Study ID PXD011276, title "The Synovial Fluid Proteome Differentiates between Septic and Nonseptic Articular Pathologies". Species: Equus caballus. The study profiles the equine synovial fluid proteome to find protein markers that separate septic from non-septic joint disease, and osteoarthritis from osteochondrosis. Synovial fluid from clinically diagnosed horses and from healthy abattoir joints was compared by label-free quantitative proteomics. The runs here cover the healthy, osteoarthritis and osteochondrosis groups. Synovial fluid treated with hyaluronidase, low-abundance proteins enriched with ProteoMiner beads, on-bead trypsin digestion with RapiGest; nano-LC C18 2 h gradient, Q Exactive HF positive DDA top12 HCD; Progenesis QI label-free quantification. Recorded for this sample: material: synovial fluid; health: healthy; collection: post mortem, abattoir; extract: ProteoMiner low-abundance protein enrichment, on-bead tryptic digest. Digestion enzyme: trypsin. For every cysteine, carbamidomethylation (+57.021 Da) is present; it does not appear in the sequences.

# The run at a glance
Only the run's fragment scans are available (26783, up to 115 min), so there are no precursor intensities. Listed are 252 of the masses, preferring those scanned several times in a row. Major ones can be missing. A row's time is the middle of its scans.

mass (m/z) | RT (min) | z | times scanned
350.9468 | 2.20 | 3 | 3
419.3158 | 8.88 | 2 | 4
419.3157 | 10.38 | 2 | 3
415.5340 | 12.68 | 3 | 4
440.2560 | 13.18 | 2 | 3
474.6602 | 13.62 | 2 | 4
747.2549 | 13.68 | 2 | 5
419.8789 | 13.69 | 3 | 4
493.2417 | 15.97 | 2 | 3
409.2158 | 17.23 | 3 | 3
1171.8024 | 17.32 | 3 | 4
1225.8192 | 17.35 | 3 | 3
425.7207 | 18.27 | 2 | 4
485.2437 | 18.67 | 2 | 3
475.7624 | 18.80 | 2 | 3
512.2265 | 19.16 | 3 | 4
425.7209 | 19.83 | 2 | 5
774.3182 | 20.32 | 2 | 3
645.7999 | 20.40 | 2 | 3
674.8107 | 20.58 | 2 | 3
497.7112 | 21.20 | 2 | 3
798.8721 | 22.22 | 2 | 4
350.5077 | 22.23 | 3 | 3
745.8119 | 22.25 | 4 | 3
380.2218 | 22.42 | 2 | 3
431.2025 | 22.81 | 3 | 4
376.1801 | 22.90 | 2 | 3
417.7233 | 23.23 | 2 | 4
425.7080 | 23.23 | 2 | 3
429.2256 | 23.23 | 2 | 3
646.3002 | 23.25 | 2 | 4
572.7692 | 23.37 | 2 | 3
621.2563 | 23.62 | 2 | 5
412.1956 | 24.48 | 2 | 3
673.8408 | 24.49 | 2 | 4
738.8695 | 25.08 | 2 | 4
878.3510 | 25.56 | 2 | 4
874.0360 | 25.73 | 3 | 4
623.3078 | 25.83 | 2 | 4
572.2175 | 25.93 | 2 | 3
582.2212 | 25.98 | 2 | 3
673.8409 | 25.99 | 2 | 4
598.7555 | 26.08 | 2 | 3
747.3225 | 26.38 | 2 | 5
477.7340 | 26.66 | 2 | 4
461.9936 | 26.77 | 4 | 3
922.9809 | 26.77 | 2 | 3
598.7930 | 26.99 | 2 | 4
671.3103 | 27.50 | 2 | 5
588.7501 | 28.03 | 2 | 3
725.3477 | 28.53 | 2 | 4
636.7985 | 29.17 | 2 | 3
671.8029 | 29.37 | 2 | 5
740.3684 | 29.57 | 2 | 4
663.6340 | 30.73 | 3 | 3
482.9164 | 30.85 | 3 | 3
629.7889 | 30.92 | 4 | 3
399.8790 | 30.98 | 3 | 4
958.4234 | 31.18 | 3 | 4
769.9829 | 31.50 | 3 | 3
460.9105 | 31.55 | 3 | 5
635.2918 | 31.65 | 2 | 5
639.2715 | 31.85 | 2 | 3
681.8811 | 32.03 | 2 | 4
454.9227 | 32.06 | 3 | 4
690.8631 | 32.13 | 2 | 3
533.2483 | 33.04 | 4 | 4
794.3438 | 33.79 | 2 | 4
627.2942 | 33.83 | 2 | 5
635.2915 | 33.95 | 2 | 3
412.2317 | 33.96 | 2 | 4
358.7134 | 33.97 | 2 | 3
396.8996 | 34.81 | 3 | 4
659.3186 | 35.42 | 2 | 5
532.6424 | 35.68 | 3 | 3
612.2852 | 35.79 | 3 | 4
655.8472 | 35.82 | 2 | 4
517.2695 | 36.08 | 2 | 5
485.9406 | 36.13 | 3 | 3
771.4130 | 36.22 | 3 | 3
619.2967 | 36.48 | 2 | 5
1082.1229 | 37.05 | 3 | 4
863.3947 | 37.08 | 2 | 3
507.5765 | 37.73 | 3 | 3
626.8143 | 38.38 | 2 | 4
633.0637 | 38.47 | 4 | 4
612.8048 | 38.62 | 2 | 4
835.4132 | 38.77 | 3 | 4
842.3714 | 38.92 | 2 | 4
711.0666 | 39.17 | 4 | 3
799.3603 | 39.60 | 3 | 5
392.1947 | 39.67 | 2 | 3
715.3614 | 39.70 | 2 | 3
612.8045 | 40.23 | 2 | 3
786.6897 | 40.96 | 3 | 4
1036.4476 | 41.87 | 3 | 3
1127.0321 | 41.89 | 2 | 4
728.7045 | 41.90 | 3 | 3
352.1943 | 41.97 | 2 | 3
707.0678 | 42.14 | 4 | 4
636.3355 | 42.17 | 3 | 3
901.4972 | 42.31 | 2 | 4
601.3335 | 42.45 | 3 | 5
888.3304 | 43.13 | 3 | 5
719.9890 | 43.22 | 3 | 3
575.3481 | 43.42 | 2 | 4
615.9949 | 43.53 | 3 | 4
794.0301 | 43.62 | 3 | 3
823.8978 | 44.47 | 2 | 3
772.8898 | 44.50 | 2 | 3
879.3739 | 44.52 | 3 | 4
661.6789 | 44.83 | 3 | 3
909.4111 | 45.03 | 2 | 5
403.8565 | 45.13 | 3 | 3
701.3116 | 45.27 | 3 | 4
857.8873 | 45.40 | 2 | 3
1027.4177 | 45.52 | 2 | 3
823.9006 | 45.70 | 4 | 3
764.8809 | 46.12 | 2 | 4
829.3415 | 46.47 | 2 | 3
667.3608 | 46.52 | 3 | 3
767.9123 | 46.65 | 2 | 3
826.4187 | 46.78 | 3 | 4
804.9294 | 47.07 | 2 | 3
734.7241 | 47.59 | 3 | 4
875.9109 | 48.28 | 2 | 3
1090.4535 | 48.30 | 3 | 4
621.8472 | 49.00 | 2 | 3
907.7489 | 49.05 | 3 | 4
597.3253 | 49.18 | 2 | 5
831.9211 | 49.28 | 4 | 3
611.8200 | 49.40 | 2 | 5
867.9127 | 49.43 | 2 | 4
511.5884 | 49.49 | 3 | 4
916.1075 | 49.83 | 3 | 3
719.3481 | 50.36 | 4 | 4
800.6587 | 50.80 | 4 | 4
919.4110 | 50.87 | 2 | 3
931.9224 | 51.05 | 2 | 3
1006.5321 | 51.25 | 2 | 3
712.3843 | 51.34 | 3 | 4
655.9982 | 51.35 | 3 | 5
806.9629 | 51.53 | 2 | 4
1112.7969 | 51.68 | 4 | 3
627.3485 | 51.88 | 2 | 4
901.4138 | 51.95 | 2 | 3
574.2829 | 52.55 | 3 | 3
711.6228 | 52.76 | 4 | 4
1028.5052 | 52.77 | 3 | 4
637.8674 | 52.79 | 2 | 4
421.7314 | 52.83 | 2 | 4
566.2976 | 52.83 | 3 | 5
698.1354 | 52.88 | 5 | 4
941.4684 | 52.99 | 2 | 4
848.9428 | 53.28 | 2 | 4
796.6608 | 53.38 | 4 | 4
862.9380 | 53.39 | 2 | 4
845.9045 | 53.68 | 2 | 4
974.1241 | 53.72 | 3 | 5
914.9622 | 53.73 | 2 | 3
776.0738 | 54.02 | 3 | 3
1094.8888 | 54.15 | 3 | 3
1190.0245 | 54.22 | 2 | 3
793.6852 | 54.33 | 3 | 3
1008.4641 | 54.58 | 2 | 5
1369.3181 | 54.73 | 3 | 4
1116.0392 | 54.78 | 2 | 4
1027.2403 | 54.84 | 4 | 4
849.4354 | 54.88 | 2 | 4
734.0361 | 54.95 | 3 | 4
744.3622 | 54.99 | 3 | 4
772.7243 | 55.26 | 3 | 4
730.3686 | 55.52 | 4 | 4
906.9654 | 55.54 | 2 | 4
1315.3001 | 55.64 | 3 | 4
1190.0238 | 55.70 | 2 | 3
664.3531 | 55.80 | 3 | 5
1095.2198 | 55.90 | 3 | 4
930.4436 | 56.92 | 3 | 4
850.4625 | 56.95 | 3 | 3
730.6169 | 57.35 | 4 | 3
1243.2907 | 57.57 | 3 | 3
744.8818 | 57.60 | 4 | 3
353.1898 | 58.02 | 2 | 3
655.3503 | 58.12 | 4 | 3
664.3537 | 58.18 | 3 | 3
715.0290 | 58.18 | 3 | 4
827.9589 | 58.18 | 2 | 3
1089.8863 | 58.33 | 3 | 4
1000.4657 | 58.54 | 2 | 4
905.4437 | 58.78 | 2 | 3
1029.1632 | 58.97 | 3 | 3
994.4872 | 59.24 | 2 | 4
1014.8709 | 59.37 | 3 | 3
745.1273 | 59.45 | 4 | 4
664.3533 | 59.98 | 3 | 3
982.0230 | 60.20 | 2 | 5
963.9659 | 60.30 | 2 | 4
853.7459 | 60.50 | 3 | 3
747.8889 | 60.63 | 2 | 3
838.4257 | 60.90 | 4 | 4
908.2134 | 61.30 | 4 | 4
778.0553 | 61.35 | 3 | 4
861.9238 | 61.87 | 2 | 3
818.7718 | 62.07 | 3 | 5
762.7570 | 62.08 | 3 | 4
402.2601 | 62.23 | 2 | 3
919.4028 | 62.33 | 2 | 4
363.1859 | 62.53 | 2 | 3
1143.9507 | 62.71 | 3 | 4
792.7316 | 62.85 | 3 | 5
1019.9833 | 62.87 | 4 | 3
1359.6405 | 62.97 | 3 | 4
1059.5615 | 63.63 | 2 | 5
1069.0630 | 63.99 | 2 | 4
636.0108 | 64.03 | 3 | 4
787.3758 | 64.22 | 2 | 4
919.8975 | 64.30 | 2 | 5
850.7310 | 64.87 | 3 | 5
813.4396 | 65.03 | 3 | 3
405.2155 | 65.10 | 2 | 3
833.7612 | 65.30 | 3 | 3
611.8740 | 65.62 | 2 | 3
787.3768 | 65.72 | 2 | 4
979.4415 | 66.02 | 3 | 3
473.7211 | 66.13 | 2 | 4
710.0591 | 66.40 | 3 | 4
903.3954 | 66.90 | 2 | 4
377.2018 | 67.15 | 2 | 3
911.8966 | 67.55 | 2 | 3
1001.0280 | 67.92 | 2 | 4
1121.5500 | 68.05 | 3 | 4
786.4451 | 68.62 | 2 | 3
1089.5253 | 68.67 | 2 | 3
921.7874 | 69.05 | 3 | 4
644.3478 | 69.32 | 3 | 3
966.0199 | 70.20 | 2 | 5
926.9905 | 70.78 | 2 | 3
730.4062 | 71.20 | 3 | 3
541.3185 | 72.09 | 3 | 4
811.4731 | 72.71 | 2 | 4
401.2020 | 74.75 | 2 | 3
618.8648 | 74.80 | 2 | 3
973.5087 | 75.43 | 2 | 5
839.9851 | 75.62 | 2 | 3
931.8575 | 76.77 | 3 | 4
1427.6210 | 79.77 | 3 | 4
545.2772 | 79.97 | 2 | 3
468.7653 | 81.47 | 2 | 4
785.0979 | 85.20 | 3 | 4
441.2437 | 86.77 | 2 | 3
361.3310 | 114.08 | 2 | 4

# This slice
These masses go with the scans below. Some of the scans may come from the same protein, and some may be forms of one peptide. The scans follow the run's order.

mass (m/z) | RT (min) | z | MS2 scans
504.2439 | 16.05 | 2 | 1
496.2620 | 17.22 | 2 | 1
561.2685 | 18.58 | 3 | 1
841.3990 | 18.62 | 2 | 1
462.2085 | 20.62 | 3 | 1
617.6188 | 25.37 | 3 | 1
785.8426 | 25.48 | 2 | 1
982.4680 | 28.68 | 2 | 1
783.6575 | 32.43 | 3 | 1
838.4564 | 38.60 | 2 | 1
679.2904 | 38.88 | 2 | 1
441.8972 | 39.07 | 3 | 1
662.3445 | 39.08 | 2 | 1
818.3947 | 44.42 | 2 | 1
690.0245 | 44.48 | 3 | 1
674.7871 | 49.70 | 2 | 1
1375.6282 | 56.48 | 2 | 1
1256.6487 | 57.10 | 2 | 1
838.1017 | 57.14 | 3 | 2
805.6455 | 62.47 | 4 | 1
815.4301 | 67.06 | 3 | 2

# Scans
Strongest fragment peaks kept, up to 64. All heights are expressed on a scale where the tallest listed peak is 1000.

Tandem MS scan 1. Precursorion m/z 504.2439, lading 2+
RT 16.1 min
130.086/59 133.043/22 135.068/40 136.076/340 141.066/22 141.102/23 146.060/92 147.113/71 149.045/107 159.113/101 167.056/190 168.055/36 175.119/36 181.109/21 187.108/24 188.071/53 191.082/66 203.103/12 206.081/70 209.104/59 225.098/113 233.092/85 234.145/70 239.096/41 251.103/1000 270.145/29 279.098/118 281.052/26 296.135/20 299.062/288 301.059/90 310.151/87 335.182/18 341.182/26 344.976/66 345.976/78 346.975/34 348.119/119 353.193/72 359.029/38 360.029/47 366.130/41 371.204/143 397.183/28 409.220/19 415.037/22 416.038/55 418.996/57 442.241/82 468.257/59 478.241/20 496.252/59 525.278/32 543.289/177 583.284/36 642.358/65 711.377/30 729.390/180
Top hit: DYSVTAHSK (prob. 0.99)
Protein: L-lactate dehydrogenase (LDHA, A0A9L0S7B8)
Fragment annotation:
130.086/59[y1-NH3] 133.043/22[unknown] 135.068/40[unknown] 136.076/340[imm. Y] 141.066/22[unknown] 141.102/23[unknown] 146.060/92[unknown] 147.113/71[y1] 149.045/107[unknown] 159.113/101[internal SV-CO] 167.056/190[unknown] 168.055/36[unknown] 175.119/36[unknown] 181.109/21[internal AH-CO] 187.108/24[internal SV] 188.071/53[unknown] 191.082/66[unknown] 203.103/12[unknown] 206.081/70[unknown] 209.104/59[internal AH] 225.098/113[internal HS] 233.092/85[unknown] 234.145/70[y2] 239.096/41[unknown] 251.103/1000[a2] 270.145/29[unknown] 279.098/118[b2] 281.052/26[unknown] 296.135/20[internal AHS] 299.062/288[unknown] 301.059/90[unknown] 310.151/87[internal TAH] 335.182/18[unknown] 341.182/26[unknown] 344.976/66[unknown] 345.976/78[unknown] 346.975/34[unknown] 348.119/119[b3-H2O] 353.193/72[y3-H2O] 359.029/38[unknown] 360.029/47[unknown] 366.130/41[b3] 371.204/143[y3] 397.183/28[internal TAHS] 409.220/19[internal VTAH] 415.037/22[unknown] 416.038/55[unknown] 418.996/57[unknown] 442.241/82[y4] 468.257/59[unknown] 478.241/20[unknown] 496.252/59[unknown] 525.278/32[y5-H2O] 543.289/177[y5] 583.284/36[unknown] 642.358/65[y6] 711.377/30[y7-H2O] 729.390/180[y7]

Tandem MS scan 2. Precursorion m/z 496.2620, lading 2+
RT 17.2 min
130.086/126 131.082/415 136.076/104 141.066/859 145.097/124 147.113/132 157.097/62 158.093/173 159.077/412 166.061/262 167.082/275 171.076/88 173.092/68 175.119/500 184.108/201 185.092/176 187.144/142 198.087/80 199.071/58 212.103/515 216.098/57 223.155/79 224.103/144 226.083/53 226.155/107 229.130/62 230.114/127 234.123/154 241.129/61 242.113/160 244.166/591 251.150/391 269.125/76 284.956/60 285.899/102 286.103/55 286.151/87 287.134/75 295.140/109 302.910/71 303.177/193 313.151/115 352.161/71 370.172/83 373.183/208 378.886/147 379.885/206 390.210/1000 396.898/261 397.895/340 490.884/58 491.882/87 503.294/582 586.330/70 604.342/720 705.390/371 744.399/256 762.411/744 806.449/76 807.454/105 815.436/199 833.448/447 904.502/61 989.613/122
Top hit: GTAGTTISGAR (prob. 0.99)
Protein: Coagulation factor XII (F12, F7DGR1)
Fragment annotation:
130.086/126[unknown] 131.082/415[a2] 136.076/104[unknown] 141.066/859[b2-H2O] 145.097/124[internal TA-CO] 147.113/132[unknown] 157.097/62[unknown] 158.093/173[y1-NH3] 159.077/412[b2] 166.061/262[unknown] 167.082/275[unknown] 171.076/88[unknown] 173.092/68[internal TA] 175.119/500[y1] 184.108/201[unknown] 185.092/176[unknown] 187.144/142[unknown] 198.087/80[internal SGA-H2O] 199.071/58[unknown] 212.103/515[b3-H2O] 216.098/57[internal SGA] 223.155/79[unknown] 224.103/144[unknown] 226.083/53[unknown] 226.155/107[unknown] 229.130/62[y2-NH3] 230.114/127[b3] 234.123/154[unknown] 241.129/61[unknown] 242.113/160[unknown] 244.166/591[unknown] 251.150/391[unknown] 269.125/76[b4-H2O] 284.956/60[unknown] 285.899/102[unknown] 286.103/55[unknown] 286.151/87[y3-NH3] 287.134/75[b4] 295.140/109[unknown] 302.910/71[unknown] 303.177/193[y3] 313.151/115[unknown] 352.161/71[unknown] 370.172/83[b5-H2O] 373.183/208[y4-NH3] 378.886/147[unknown] 379.885/206[unknown] 390.210/1000[y4] 396.898/261[unknown] 397.895/340[unknown] 490.884/58[unknown] 491.882/87[unknown] 503.294/582[y5] 586.330/70[y6-H2O] 604.342/720[y6] 705.390/371[y7] 744.399/256[y8-H2O] 762.411/744[y8] 806.449/76[unknown] 807.454/105[unknown] 815.436/199[y9-H2O] 833.448/447[y9] 904.502/61[unknown] 989.613/122[unknown]

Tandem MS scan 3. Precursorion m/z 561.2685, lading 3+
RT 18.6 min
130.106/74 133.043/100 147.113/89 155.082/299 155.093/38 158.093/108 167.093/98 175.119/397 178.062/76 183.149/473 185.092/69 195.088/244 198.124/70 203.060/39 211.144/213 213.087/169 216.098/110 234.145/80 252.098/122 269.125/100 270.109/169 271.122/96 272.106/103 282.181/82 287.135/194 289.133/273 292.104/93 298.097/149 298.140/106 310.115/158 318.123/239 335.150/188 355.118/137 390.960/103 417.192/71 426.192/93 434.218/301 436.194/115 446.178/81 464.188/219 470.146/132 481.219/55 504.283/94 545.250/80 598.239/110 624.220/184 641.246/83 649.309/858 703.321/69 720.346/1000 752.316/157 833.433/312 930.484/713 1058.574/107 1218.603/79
Top hit: GPDGHCKPLASQVCR (prob. 0.99)
Protein: Coagulation factor XII (F12, F7DGR1)
Fragment annotation:
130.106/74[unknown] 133.043/100[imm. C(cam)] 147.113/89[unknown] 155.082/299[b2] 155.093/38[unknown] 158.093/108[y1-NH3] 167.093/98[internal GH-CO] 175.119/397[y1] 178.062/76[unknown] 183.149/473[internal PL-CO] 185.092/69[internal PD-CO] 195.088/244[internal GH] 198.124/70[unknown] 203.060/39[unknown] 211.144/213[internal PL] 213.087/169[internal PD] 216.098/110[internal SQ] 234.145/80[unknown] 252.098/122[b3-H2O] 269.125/100[internal ASQ-H2O] 270.109/169[b3] 271.122/96[unknown] 272.106/103[unknown] 282.181/82[internal PLA] 287.135/194[internal ASQ] 289.133/273[internal CK] 292.104/93[unknown] 298.097/149[internal HC] 298.140/106[unknown] 310.115/158[internal DGH] 318.123/239[y2-NH3] 335.150/188[y2] 355.118/137[internal GHC] 390.960/103[unknown] 417.192/71[y3-NH3] 426.192/93[internal HCK] 434.218/301[y3] 436.194/115[a5] 446.178/81[b5-H2O] 464.188/219[b5] 470.146/132[internal DGHC] 481.219/55[unknown] 504.283/94[unknown] 545.250/80[y4-NH3] 598.239/110[unknown] 624.220/184[b6] 641.246/83[unknown] 649.309/858[y5] 703.321/69[y6-NH3] 720.346/1000[y6] 752.316/157[b7] 833.433/312[y7] 930.484/713[y8] 1058.574/107[y9] 1218.603/79[y10]

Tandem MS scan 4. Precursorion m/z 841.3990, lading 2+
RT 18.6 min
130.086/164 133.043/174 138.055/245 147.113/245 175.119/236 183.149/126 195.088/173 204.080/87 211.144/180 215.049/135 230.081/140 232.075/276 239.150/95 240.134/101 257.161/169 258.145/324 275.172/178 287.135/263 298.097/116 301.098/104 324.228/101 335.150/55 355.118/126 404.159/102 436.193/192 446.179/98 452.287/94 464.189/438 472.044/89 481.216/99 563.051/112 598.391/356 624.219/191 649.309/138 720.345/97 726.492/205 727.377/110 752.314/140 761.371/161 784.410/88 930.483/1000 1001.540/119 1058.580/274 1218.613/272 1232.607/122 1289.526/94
Same neutral mass as scan 3, in a different charge state and at about the same time. Shared peaks include scan 3's b7, y1, y2, y5, y6, y8, y9 and y10.
Top hit: GPDGHCKPLASQVCR (prob. 0.99)
Protein: Coagulation factor XII (F12, F7DGR1)
Fragment annotation:
130.086/164[unknown] 133.043/174[imm. C(cam)] 138.055/245[unknown] 147.113/245[unknown] 175.119/236[y1] 183.149/126[unknown] 195.088/173[unknown] 204.080/87[unknown] 211.144/180[unknown] 215.049/135[unknown] 230.081/140[unknown] 232.075/276[unknown] 239.150/95[unknown] 240.134/101[unknown] 257.161/169[unknown] 258.145/324[unknown] 275.172/178[unknown] 287.135/263[internal ASQ] 298.097/116[unknown] 301.098/104[unknown] 324.228/101[unknown] 335.150/55[y2] 355.118/126[internal GHC] 404.159/102[unknown] 436.193/192[a5] 446.179/98[b5-H2O] 452.287/94[unknown] 464.189/438[b5] 472.044/89[unknown] 481.216/99[unknown] 563.051/112[unknown] 598.391/356[unknown] 624.219/191[b6] 649.309/138[y5] 720.345/97[y6] 726.492/205[unknown] 727.377/110[unknown] 752.314/140[b7] 761.371/161[unknown] 784.410/88[unknown] 930.483/1000[y8] 1001.540/119[unknown] 1058.580/274[y9] 1218.613/272[y10] 1232.607/122[unknown] 1289.526/94[unknown]

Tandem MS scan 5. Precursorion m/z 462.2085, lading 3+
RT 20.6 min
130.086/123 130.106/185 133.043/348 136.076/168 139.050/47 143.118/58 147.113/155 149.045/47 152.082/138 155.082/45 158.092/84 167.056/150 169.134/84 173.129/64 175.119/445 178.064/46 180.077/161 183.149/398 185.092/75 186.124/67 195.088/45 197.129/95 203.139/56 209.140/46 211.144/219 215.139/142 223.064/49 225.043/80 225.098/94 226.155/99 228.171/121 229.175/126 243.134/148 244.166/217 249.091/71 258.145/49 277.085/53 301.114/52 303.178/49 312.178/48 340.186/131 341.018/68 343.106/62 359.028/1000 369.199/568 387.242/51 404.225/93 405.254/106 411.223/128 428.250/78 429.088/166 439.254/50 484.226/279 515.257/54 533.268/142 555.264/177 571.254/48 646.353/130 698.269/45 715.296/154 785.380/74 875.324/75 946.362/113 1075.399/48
Top hit: VPLEACCADGHR (prob. 0.99)
Protein: Fibulin-1 (FBLN1, A0A3Q2GXX5)
Fragment annotation:
130.086/123[unknown] 130.106/185[unknown] 133.043/348[imm. C(cam)] 136.076/168[unknown] 139.050/47[unknown] 143.118/58[unknown] 147.113/155[unknown] 149.045/47[unknown] 152.082/138[unknown] 155.082/45[unknown] 158.092/84[y1-NH3] 167.056/150[unknown] 169.134/84[a2] 173.129/64[unknown] 175.119/445[y1] 178.064/46[unknown] 180.077/161[unknown] 183.149/398[unknown] 185.092/75[unknown] 186.124/67[unknown] 195.088/45[unknown] 197.129/95[b2] 203.139/56[unknown] 209.140/46[unknown] 211.144/219[unknown] 215.139/142[unknown] 223.064/49[unknown] 225.043/80[unknown] 225.098/94[unknown] 226.155/99[unknown] 228.171/121[unknown] 229.175/126[unknown] 243.134/148[unknown] 244.166/217[unknown] 249.091/71[unknown] 258.145/49[unknown] 277.085/53[unknown] 301.114/52[unknown] 303.178/49[unknown] 312.178/48[y2] 340.186/131[internal PLE] 341.018/68[unknown] 343.106/62[unknown] 359.028/1000[unknown] 369.199/568[y3] 387.242/51[unknown] 404.225/93[unknown] 405.254/106[unknown] 411.223/128[internal PLEA] 428.250/78[unknown] 429.088/166[unknown] 439.254/50[b4] 484.226/279[y4] 515.257/54[unknown] 533.268/142[unknown] 555.264/177[y5] 571.254/48[internal PLEAC] 646.353/130[unknown] 698.269/45[y6-NH3] 715.296/154[y6] 785.380/74[unknown] 875.324/75[y7] 946.362/113[y8] 1075.399/48[y9]

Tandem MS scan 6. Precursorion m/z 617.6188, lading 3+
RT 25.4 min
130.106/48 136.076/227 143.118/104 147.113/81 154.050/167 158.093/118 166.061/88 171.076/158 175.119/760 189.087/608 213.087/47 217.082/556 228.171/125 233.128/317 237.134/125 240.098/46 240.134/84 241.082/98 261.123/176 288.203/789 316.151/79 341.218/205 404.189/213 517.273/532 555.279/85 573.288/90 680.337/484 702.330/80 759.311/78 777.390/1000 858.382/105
Top hit: SEVKEEQEDPYLNDR (prob. 0.99)
Protein: Fibulin-1 (FBLN1, A0A3Q2GXX5)
Fragment annotation:
130.106/48[unknown] 136.076/227[imm. Y] 143.118/104[unknown] 147.113/81[unknown] 154.050/167[unknown] 158.093/118[y1-NH3] 166.061/88[unknown] 171.076/158[unknown] 175.119/760[y1] 189.087/608[a2] 213.087/47[internal DP] 217.082/556[b2] 228.171/125[internal VK] 233.128/317[internal PY-CO] 237.134/125[unknown] 240.098/46[unknown] 240.134/84[unknown] 241.082/98[unknown] 261.123/176[internal PY] 288.203/789[unknown] 316.151/79[b3] 341.218/205[unknown] 404.189/213[y3] 517.273/532[y4] 555.279/85[b5-H2O] 573.288/90[b5] 680.337/484[y5] 702.330/80[b6] 759.311/78[unknown] 777.390/1000[y6] 858.382/105[unknown]

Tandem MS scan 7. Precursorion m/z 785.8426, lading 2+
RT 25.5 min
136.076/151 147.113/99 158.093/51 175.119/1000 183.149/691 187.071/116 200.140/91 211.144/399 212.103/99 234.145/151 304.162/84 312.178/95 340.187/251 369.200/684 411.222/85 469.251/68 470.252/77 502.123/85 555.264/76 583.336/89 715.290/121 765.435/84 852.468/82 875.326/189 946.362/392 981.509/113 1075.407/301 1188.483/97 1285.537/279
Against scan 5, this peptide measures about 186.07 Da heavier. Shared peaks include scan 5's y1, y2, y3, y5, y6, y7, y8 and y9.
Top hit: ADVPLEACCADGHR (prob. 0.99)
Protein: Fibulin-1 (FBLN1, A0A3Q2GXX5)
Fragment annotation:
136.076/151[unknown] 147.113/99[unknown] 158.093/51[y1-NH3] 175.119/1000[y1] 183.149/691[internal PL-CO] 187.071/116[b2] 200.140/91[unknown] 211.144/399[internal PL] 212.103/99[unknown] 234.145/151[unknown] 304.162/84[unknown] 312.178/95[y2] 340.187/251[internal PLE] 369.200/684[y3] 411.222/85[internal PLEA] 469.251/68[unknown] 470.252/77[unknown] 502.123/85[unknown] 555.264/76[y5] 583.336/89[unknown] 715.290/121[y6] 765.435/84[unknown] 852.468/82[unknown] 875.326/189[y7] 946.362/392[y8] 981.509/113[unknown] 1075.407/301[y9] 1188.483/97[y10] 1285.537/279[y11]

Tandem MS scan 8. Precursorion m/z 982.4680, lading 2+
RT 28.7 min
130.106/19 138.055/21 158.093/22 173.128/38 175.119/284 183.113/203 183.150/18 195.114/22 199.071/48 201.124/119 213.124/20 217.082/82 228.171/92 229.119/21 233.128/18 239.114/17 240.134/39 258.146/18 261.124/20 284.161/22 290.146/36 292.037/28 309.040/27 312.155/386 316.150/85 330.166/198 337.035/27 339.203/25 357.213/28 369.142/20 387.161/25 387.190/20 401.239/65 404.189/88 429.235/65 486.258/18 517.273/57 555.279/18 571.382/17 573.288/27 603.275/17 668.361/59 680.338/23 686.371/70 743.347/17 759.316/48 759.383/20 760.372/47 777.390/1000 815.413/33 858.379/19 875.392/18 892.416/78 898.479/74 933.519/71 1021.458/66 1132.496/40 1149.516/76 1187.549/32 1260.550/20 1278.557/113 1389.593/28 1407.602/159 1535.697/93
Compared with scan 6, this peptide measures about 113.09 Da heavier. Shared peaks include scan 6's y1, y3, y4, y5 and y6. Shifted by that mass: that scan's b2 to 330.17 (b3 here), b3 to 429.24 (b4 here), b5 to 686.37 (b6 here), b6 to 815.41 (b7 here).
Top hit: ISEVKEEQEDPYLNDR (prob. 0.99)
Protein: Fibulin-1 (FBLN1, A0A3Q2GXX5)
Fragment annotation:
130.106/19[unknown] 138.055/21[unknown] 158.093/22[y1-NH3] 173.128/38[a2] 175.119/284[y1] 183.113/203[b2-H2O] 183.150/18[unknown] 195.114/22[unknown] 199.071/48[internal SE-H2O] 201.124/119[b2] 213.124/20[unknown] 217.082/82[internal SE] 228.171/92[internal VK] 229.119/21[internal EV] 233.128/18[internal PY-CO] 239.114/17[unknown] 240.134/39[internal KE-H2O] 258.146/18[internal KE] 261.124/20[internal PY] 284.161/22[unknown] 290.146/36[y2] 292.037/28[unknown] 309.040/27[unknown] 312.155/386[b3-H2O] 316.150/85[internal SEV] 330.166/198[b3] 337.035/27[unknown] 339.203/25[internal EVK-H2O] 357.213/28[internal EVK] 369.142/20[unknown] 387.161/25[y3-NH3] 387.190/20[internal KEE] 401.239/65[a4] 404.189/88[y3] 429.235/65[b4] 486.258/18[internal EVKE] 517.273/57[y4] 555.279/18[unknown] 571.382/17[unknown] 573.288/27[unknown] 603.275/17[internal PYLND] 668.361/59[b6-H2O] 680.338/23[y5] 686.371/70[b6] 743.347/17[unknown] 759.316/48[unknown] 759.383/20[y6-H2O] 760.372/47[unknown] 777.390/1000[y6] 815.413/33[b7] 858.379/19[unknown] 875.392/18[y7-NH3] 892.416/78[y7] 898.479/74[unknown] 933.519/71[unknown] 1021.458/66[y8] 1132.496/40[y9-NH3] 1149.516/76[y9] 1187.549/32[b10] 1260.550/20[y10-H2O] 1278.557/113[y10] 1389.593/28[y11-H2O] 1407.602/159[y11] 1535.697/93[y12]

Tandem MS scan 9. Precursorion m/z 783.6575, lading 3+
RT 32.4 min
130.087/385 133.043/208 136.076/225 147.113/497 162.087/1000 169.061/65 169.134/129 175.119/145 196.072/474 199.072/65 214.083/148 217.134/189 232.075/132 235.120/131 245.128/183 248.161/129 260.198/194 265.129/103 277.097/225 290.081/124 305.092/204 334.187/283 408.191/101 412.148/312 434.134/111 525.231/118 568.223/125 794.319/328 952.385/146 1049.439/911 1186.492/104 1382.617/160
Top hit: no peptide assigned

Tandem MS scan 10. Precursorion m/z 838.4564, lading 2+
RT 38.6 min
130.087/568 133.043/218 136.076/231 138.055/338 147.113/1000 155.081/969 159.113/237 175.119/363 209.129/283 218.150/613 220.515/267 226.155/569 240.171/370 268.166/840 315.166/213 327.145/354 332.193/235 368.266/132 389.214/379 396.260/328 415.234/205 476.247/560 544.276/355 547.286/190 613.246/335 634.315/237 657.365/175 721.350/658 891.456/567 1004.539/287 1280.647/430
Top hit: KPGIFELGISSASGNAK (prob. 0.99)
Protein: Complement component C8 beta chain (C8B, A0A3Q2LBD1)
Fragment annotation:
130.087/568[y1-NH3] 133.043/218[unknown] 136.076/231[unknown] 138.055/338[unknown] 147.113/1000[y1] 155.081/969[internal PG] 159.113/237[unknown] 175.119/363[unknown] 209.129/283[b2-NH3] 218.150/613[y2] 220.515/267[unknown] 226.155/569[b2] 240.171/370[unknown] 268.166/840[internal PGI] 315.166/213[y3-NH3] 327.145/354[unknown] 332.193/235[y3] 368.266/132[a4] 389.214/379[y4] 396.260/328[b4] 415.234/205[internal PGIF] 476.247/560[y5] 544.276/355[internal PGIFE] 547.286/190[y6] 613.246/335[unknown] 634.315/237[y7] 657.365/175[internal PGIFEL] 721.350/658[y8] 891.456/567[y10] 1004.539/287[y11] 1280.647/430[y13]

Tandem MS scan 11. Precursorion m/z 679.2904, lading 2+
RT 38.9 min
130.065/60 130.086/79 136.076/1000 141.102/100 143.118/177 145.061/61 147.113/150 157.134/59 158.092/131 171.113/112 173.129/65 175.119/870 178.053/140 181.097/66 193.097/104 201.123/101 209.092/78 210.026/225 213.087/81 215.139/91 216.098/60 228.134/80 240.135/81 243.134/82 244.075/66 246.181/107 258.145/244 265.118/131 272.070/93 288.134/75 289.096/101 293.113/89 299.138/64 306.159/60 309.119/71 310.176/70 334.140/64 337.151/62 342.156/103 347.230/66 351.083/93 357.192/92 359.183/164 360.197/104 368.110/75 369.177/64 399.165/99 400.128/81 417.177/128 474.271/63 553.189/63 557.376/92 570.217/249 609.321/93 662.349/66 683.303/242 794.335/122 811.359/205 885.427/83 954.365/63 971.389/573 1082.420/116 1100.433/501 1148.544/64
Top hit: unidentified

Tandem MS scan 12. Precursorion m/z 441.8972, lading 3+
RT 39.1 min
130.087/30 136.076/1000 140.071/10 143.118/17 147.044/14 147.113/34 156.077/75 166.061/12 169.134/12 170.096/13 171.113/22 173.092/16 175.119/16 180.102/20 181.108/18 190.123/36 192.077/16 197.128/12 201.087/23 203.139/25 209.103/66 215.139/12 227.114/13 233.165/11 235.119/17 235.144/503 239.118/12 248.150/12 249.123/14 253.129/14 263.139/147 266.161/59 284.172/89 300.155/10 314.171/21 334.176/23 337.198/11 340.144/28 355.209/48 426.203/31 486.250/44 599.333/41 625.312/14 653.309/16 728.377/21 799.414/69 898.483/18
Top hit: YVYVAELMAHK (prob. 0.99)
Protein: Paraoxonase (PON1, A0A9L0T0M3)
Fragment annotation:
130.087/30[y1-NH3] 136.076/1000[imm. Y] 140.071/10[unknown] 143.118/17[internal VA-CO] 147.044/14[unknown] 147.113/34[y1] 156.077/75[unknown] 166.061/12[unknown] 169.134/12[unknown] 170.096/13[unknown] 171.113/22[internal VA] 173.092/16[internal AE-CO] 175.119/16[unknown] 180.102/20[unknown] 181.108/18[internal AH-CO] 190.123/36[unknown] 192.077/16[unknown] 197.128/12[unknown] 201.087/23[internal AE] 203.139/25[unknown] 209.103/66[internal AH] 215.139/12[unknown] 227.114/13[unknown] 233.165/11[unknown] 235.119/17[unknown] 235.144/503[a2] 239.118/12[unknown] 248.150/12[unknown] 249.123/14[unknown] 253.129/14[unknown] 263.139/147[b2] 266.161/59[y2-H2O] 284.172/89[y2] 300.155/10[internal VAE] 314.171/21[internal AEL] 334.176/23[internal YVA] 337.198/11[y3-H2O] 340.144/28[internal MAH] 355.209/48[y3] 426.203/31[b3] 486.250/44[y4] 599.333/41[y5] 625.312/14[unknown] 653.309/16[unknown] 728.377/21[y6] 799.414/69[y7] 898.483/18[y8]

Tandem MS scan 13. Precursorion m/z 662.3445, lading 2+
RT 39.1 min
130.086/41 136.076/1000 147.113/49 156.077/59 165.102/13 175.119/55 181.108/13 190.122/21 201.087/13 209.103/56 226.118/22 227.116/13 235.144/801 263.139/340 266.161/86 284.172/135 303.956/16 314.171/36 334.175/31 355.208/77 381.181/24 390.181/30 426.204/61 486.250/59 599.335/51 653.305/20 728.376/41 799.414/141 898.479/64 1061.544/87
Same neutral mass as scan 12, in a different charge state and at about the same time. Recurring here: scan 12's y1, y2, y3, y4, y5, y6, y7 and y8.
Top hit: YVYVAELMAHK (prob. 0.99)
Protein: Paraoxonase (PON1, A0A9L0T0M3)
Fragment annotation:
130.086/41[y1-NH3] 136.076/1000[imm. Y] 147.113/49[y1] 156.077/59[unknown] 165.102/13[unknown] 175.119/55[unknown] 181.108/13[internal AH-CO] 190.122/21[unknown] 201.087/13[internal AE] 209.103/56[internal AH] 226.118/22[unknown] 227.116/13[unknown] 235.144/801[a2] 263.139/340[b2] 266.161/86[y2-H2O] 284.172/135[y2] 303.956/16[unknown] 314.171/36[internal AEL] 334.175/31[internal YVA] 355.208/77[y3] 381.181/24[unknown] 390.181/30[unknown] 426.204/61[b3] 486.250/59[y4] 599.335/51[y5] 653.305/20[unknown] 728.376/41[y6] 799.414/141[y7] 898.479/64[y8] 1061.544/87[y9]

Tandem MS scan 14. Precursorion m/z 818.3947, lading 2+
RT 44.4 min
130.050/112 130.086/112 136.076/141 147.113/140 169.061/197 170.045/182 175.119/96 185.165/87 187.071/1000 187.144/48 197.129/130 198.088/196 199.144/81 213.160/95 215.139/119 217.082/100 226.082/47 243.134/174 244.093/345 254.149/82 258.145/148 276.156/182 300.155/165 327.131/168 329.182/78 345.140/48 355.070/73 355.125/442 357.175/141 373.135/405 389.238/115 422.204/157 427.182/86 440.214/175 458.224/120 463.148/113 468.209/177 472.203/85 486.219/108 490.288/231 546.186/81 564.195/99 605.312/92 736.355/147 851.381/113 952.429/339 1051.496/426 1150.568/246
Top hit: EGGEIVVTDMDTIEK (prob. 0.99)
Protein: Ubiquitin-like modifier-activating enzyme 1 (UBA1, A0A9L0SGW6)
Fragment annotation:
130.050/112[unknown] 130.086/112[y1-NH3] 136.076/141[unknown] 147.113/140[y1] 169.061/197[b2-H2O] 170.045/182[unknown] 175.119/96[unknown] 185.165/87[internal IV-CO] 187.071/1000[b2] 187.144/48[internal TI-CO] 197.129/130[internal TI-H2O] 198.088/196[unknown] 199.144/81[internal VV] 213.160/95[internal IV] 215.139/119[internal TI] 217.082/100[internal TD] 226.082/47[b3-H2O] 243.134/174[internal EI] 244.093/345[b3] 254.149/82[unknown] 258.145/148[y2-H2O] 276.156/182[y2] 300.155/165[internal GEI] 327.131/168[unknown] 329.182/78[unknown] 345.140/48[a4] 355.070/73[unknown] 355.125/442[b4-H2O] 357.175/141[internal GGEI] 373.135/405[b4] 389.238/115[y3] 422.204/157[unknown] 427.182/86[unknown] 440.214/175[unknown] 458.224/120[a5] 463.148/113[internal TDMD] 468.209/177[b5-H2O] 472.203/85[unknown] 486.219/108[b5] 490.288/231[y4] 546.186/81[unknown] 564.195/99[unknown] 605.312/92[y5] 736.355/147[y6] 851.381/113[y7] 952.429/339[y8] 1051.496/426[y9] 1150.568/246[y10]

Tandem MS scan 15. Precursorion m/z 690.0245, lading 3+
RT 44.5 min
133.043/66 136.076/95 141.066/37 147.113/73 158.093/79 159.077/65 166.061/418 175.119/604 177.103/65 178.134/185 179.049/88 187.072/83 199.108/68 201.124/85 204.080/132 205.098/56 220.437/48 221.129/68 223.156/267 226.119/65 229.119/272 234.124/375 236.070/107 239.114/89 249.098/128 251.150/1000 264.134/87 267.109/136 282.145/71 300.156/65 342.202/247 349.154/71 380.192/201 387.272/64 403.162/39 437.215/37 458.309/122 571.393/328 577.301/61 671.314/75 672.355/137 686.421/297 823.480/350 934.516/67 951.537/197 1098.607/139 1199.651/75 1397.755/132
Top hit: LHEGFSPTTFQHDLALVR (prob. 0.99)
Protein: Coagulation factor XII (F12, F7DGR1)
Fragment annotation:
133.043/66[unknown] 136.076/95[unknown] 141.066/37[unknown] 147.113/73[unknown] 158.093/79[y1-NH3] 159.077/65[internal EG-CO] 166.061/418[unknown] 175.119/604[y1] 177.103/65[internal GF-CO] 178.134/185[unknown] 179.049/88[unknown] 187.072/83[internal EG] 199.108/68[internal PT] 201.124/85[internal DL-CO] 204.080/132[unknown] 205.098/56[internal GF] 220.437/48[unknown] 221.129/68[unknown] 223.156/267[a2] 226.119/65[unknown] 229.119/272[internal DL] 234.124/375[unknown] 236.070/107[unknown] 239.114/89[internal HE-CO] 249.098/128[internal HE-H2O] 251.150/1000[b2] 264.134/87[unknown] 267.109/136[internal HE] 282.145/71[internal PTT-H2O] 300.156/65[internal PTT] 342.202/247[unknown] 349.154/71[unknown] 380.192/201[b3] 387.272/64[y3] 403.162/39[unknown] 437.215/37[b4] 458.309/122[y4] 571.393/328[y5] 577.301/61[unknown] 671.314/75[b6] 672.355/137[unknown] 686.421/297[y6] 823.480/350[y7] 934.516/67[y8-NH3] 951.537/197[y8] 1098.607/139[y9] 1199.651/75[y10] 1397.755/132[y12]

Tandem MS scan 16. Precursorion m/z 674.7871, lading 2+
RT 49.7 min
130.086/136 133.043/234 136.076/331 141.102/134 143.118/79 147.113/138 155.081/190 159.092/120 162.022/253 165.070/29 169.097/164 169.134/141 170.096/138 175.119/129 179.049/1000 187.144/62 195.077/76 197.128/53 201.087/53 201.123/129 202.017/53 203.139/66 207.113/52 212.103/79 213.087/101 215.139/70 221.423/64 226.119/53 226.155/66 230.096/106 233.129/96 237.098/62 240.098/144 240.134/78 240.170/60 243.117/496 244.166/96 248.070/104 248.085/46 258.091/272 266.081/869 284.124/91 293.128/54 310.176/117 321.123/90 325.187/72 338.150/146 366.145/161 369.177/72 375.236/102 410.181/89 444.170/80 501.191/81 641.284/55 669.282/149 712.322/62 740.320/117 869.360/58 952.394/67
Top hit: PCWGPAAETLSC (prob. 0.99)
Protein: Complement component C8 beta chain (C8B, A0A3Q2LBD1)
Fragment annotation:
130.086/136[unknown] 133.043/234[imm. C(cam)] 136.076/331[unknown] 141.102/134[unknown] 143.118/79[unknown] 147.113/138[unknown] 155.081/190[unknown] 159.092/120[imm. W] 162.022/253[unknown] 165.070/29[unknown] 169.097/164[unknown] 169.134/141[unknown] 170.096/138[unknown] 175.119/129[unknown] 179.049/1000[y1] 187.144/62[unknown] 195.077/76[unknown] 197.128/53[unknown] 201.087/53[unknown] 201.123/129[unknown] 202.017/53[unknown] 203.139/66[unknown] 207.113/52[unknown] 212.103/79[unknown] 213.087/101[unknown] 215.139/70[unknown] 221.423/64[unknown] 226.119/53[internal GPA] 226.155/66[unknown] 230.096/106[a2] 233.129/96[unknown] 237.098/62[unknown] 240.098/144[unknown] 240.134/78[internal PAA] 240.170/60[unknown] 243.117/496[unknown] 244.166/96[unknown] 248.070/104[y2-H2O] 248.085/46[unknown] 258.091/272[b2] 266.081/869[y2] 284.124/91[unknown] 293.128/54[unknown] 310.176/117[unknown] 321.123/90[unknown] 325.187/72[unknown] 338.150/146[unknown] 366.145/161[unknown] 369.177/72[internal PAAE] 375.236/102[unknown] 410.181/89[unknown] 444.170/80[b3] 501.191/81[b4] 641.284/55[a6] 669.282/149[b6] 712.322/62[a7] 740.320/117[b7] 869.360/58[b8] 952.394/67[b9-H2O]

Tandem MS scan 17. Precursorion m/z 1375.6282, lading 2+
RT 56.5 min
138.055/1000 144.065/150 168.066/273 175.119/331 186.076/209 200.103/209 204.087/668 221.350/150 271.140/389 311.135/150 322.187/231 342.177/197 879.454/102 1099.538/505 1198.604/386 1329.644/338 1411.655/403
Top hit: AAQAQGQSCEYNLMVGYQCGLVFR (prob. 0.90)
Protein: Fibulin-1 (FBLN1, A0A3Q2GXX5)
Fragment annotation:
138.055/1000[unknown] 144.065/150[unknown] 168.066/273[unknown] 175.119/331[y1] 186.076/209[unknown] 200.103/209[internal AQ] 204.087/668[unknown] 221.350/150[unknown] 271.140/389[b3] 311.135/150[unknown] 322.187/231[y2] 342.177/197[b4] 879.454/102[y7] 1099.538/505[y9] 1198.604/386[y10] 1329.644/338[y11] 1411.655/403[unknown]

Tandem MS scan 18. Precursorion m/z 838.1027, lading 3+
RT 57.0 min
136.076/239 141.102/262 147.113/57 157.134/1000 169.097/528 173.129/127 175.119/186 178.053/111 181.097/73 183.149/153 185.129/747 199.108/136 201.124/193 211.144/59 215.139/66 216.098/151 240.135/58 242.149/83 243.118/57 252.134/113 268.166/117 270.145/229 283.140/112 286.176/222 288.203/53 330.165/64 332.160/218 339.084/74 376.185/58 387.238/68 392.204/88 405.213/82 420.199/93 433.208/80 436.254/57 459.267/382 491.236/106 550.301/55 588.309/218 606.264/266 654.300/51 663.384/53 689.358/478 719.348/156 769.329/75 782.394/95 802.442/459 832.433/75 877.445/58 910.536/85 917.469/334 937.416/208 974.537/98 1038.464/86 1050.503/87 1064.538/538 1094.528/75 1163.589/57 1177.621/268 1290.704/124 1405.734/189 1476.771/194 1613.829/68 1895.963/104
Top hit: AITPAYPANHADIIFDITEGNLR (prob. 0.99)
Protein: Fibulin-1 (FBLN1, A0A3Q2GXX5)
Fragment annotation:
136.076/239[imm. Y] 141.102/262[internal PA-CO] 147.113/57[unknown] 157.134/1000[a2] 169.097/528[internal PA] 173.129/127[unknown] 175.119/186[y1] 178.053/111[unknown] 181.097/73[internal TP-H2O] 183.149/153[unknown] 185.129/747[b2] 199.108/136[internal TP] 201.124/193[unknown] 211.144/59[unknown] 215.139/66[internal IT] 216.098/151[unknown] 240.135/58[unknown] 242.149/83[unknown] 243.118/57[unknown] 252.134/113[internal TPA-H2O] 268.166/117[b3-H2O] 270.145/229[internal TPA] 283.140/112[internal PAN] 286.176/222[b3] 288.203/53[y2] 330.165/64[internal DIT] 332.160/218[internal PAY] 339.084/74[unknown] 376.185/58[internal IFD] 387.238/68[unknown] 392.204/88[unknown] 405.213/82[unknown] 420.199/93[internal PANH] 433.208/80[internal TPAY] 436.254/57[b5-H2O] 459.267/382[y4] 491.236/106[internal PANHA] 550.301/55[unknown] 588.309/218[y5] 606.264/266[internal PANHAD] 654.300/51[unknown] 663.384/53[unknown] 689.358/478[y6] 719.348/156[unknown] 769.329/75[unknown] 782.394/95[unknown] 802.442/459[y7] 832.433/75[unknown] 877.445/58[unknown] 910.536/85[unknown] 917.469/334[y8] 937.416/208[unknown] 974.537/98[unknown] 1038.464/86[unknown] 1050.503/87[unknown] 1064.538/538[y9] 1094.528/75[unknown] 1163.589/57[unknown] 1177.621/268[y10] 1290.704/124[y11] 1405.734/189[y12] 1476.771/194[y13] 1613.829/68[y14] 1895.963/104[y17]

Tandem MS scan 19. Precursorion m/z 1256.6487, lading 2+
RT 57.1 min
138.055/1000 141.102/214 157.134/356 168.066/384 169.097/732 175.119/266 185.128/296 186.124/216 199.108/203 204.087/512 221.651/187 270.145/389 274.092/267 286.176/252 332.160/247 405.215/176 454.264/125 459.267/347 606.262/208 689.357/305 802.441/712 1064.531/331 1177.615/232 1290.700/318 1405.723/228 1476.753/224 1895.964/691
The same neutral mass as scan 18, in a different charge state and at about the same time. The peaks in common include that scan's y6, y7, y9, y10, y11, y12, y13 and y17.
Top hit: AITPAYPANHADIIFDITEGNLR (prob. 0.99)
Protein: Fibulin-1 (FBLN1, A0A3Q2GXX5)
Fragment annotation:
138.055/1000[unknown] 141.102/214[internal PA-CO] 157.134/356[a2] 168.066/384[unknown] 169.097/732[internal PA] 175.119/266[y1] 185.128/296[b2] 186.124/216[unknown] 199.108/203[internal TP] 204.087/512[unknown] 221.651/187[unknown] 270.145/389[internal TPA] 274.092/267[unknown] 286.176/252[b3] 332.160/247[internal PAY] 405.215/176[unknown] 454.264/125[b5] 459.267/347[y4] 606.262/208[internal PANHAD] 689.357/305[y6] 802.441/712[y7] 1064.531/331[y9] 1177.615/232[y10] 1290.700/318[y11] 1405.723/228[y12] 1476.753/224[y13] 1895.964/691[y17]

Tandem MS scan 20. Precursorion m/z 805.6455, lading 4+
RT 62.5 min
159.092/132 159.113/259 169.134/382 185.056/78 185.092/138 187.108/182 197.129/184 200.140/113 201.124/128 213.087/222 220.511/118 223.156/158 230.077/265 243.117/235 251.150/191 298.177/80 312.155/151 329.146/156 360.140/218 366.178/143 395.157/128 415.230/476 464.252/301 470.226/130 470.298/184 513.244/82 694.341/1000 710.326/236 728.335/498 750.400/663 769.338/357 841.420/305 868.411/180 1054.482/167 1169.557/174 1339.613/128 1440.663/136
Top hit: HLDFNTLVDNISVDPVTGDLWVGCHPNGK (prob. 0.90)
Protein: Paraoxonase (PON1, A0A9L0T0M3)
Fragment annotation:
159.092/132[imm. W] 159.113/259[unknown] 169.134/382[internal PV-CO] 185.056/78[unknown] 185.092/138[internal DP-CO] 187.108/182[y2-NH3] 197.129/184[internal PV] 200.140/113[unknown] 201.124/128[internal IS] 213.087/222[internal DP] 220.511/118[unknown] 223.156/158[a2] 230.077/265[internal DN] 243.117/235[unknown] 251.150/191[b2] 298.177/80[internal PVT] 312.155/151[internal VDP] 329.146/156[internal VDN] 360.140/218[unknown] 366.178/143[b3] 395.157/128[unknown] 415.230/476[y4] 464.252/301[unknown] 470.226/130[internal PVTGD] 470.298/184[unknown] 513.244/82[b4] 694.341/1000[unknown] 710.326/236[b6-H2O] 728.335/498[b6] 750.400/663[unknown] 769.338/357[y7] 841.420/305[b7] 868.411/180[y8] 1054.482/167[y9] 1169.557/174[b10] 1339.613/128[y12] 1440.663/136[y13]

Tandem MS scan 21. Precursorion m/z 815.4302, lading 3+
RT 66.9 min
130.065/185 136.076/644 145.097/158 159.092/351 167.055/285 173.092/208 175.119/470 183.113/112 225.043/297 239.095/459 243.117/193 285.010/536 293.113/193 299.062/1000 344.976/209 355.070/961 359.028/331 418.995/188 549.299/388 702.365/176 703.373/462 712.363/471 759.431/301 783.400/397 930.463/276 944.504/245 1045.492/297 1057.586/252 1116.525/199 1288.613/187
Top hit: IKAEPLYELVTAADFAYSSTVR (prob. 0.90)
Protein: Complement component C8 beta chain (C8B, A0A3Q2LBD1)
Fragment annotation:
130.065/185[unknown] 136.076/644[imm. Y] 145.097/158[unknown] 159.092/351[unknown] 167.055/285[unknown] 173.092/208[unknown] 175.119/470[y1] 183.113/112[unknown] 225.043/297[unknown] 239.095/459[unknown] 243.117/193[unknown] 285.010/536[unknown] 293.113/193[unknown] 299.062/1000[unknown] 344.976/209[unknown] 355.070/961[unknown] 359.028/331[unknown] 418.995/188[unknown] 549.299/388[y5] 702.365/176[unknown] 703.373/462[unknown] 712.363/471[y6] 759.431/301[unknown] 783.400/397[y7] 930.463/276[y8] 944.504/245[b8] 1045.492/297[y9] 1057.586/252[b9] 1116.525/199[y10] 1288.613/187[y12]

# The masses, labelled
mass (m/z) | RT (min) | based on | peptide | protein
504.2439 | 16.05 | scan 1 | DYSVTAHSK | LDHA
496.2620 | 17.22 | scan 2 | GTAGTTISGAR | F12
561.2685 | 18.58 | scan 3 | GPDGHCKPLASQVCR | F12
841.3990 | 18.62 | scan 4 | GPDGHCKPLASQVCR | F12
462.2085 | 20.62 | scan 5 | VPLEACCADGHR | FBLN1
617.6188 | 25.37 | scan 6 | SEVKEEQEDPYLNDR | FBLN1
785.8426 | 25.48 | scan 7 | ADVPLEACCADGHR | FBLN1
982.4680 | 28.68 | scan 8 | ISEVKEEQEDPYLNDR | FBLN1
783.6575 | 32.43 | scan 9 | unknown | -
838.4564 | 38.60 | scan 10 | KPGIFELGISSASGNAK | C8B
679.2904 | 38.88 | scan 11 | unknown | -
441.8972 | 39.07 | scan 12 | YVYVAELMAHK | PON1
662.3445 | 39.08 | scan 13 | YVYVAELMAHK | PON1
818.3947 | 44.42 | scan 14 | EGGEIVVTDMDTIEK | UBA1
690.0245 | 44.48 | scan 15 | LHEGFSPTTFQHDLALVR | F12
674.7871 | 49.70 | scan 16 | PCWGPAAETLSC | C8B
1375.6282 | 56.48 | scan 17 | AAQAQGQSCEYNLMVGYQCGLVFR | FBLN1
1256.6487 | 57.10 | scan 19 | AITPAYPANHADIIFDITEGNLR | FBLN1
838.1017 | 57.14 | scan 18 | AITPAYPANHADIIFDITEGNLR | FBLN1
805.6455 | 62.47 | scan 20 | HLDFNTLVDNISVDPVTGDLWVGCHPNGK | PON1
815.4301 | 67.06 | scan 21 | IKAEPLYELVTAADFAYSSTVR | C8B

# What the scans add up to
- Scans 2, 3, 4 and 15: 3 peptides of Coagulation factor XII (F12, F7DGR1). These scans cover residues 165-179, 227-237 and 447-464 of its 615 residues.
- Scans 5, 6, 7, 8, 17, 18 and 19: 6 peptides of Fibulin-1 (FBLN1, A0A3Q2GXX5). These scans cover residues 28-41, 117-140, 166-181 and 622-644 of its 705 residues.
- Scans 10, 16 and 21: 3 peptides of Complement component C8 beta chain (C8B, A0A3Q2LBD1). These scans cover residues 260-276, 465-486 and 579-590 of its 590 residues.
- Scans 12, 13 and 20: 2 peptides of Paraoxonase (PON1, A0A9L0T0M3). These scans cover residues 234-244 and 261-289 of its 355 residues.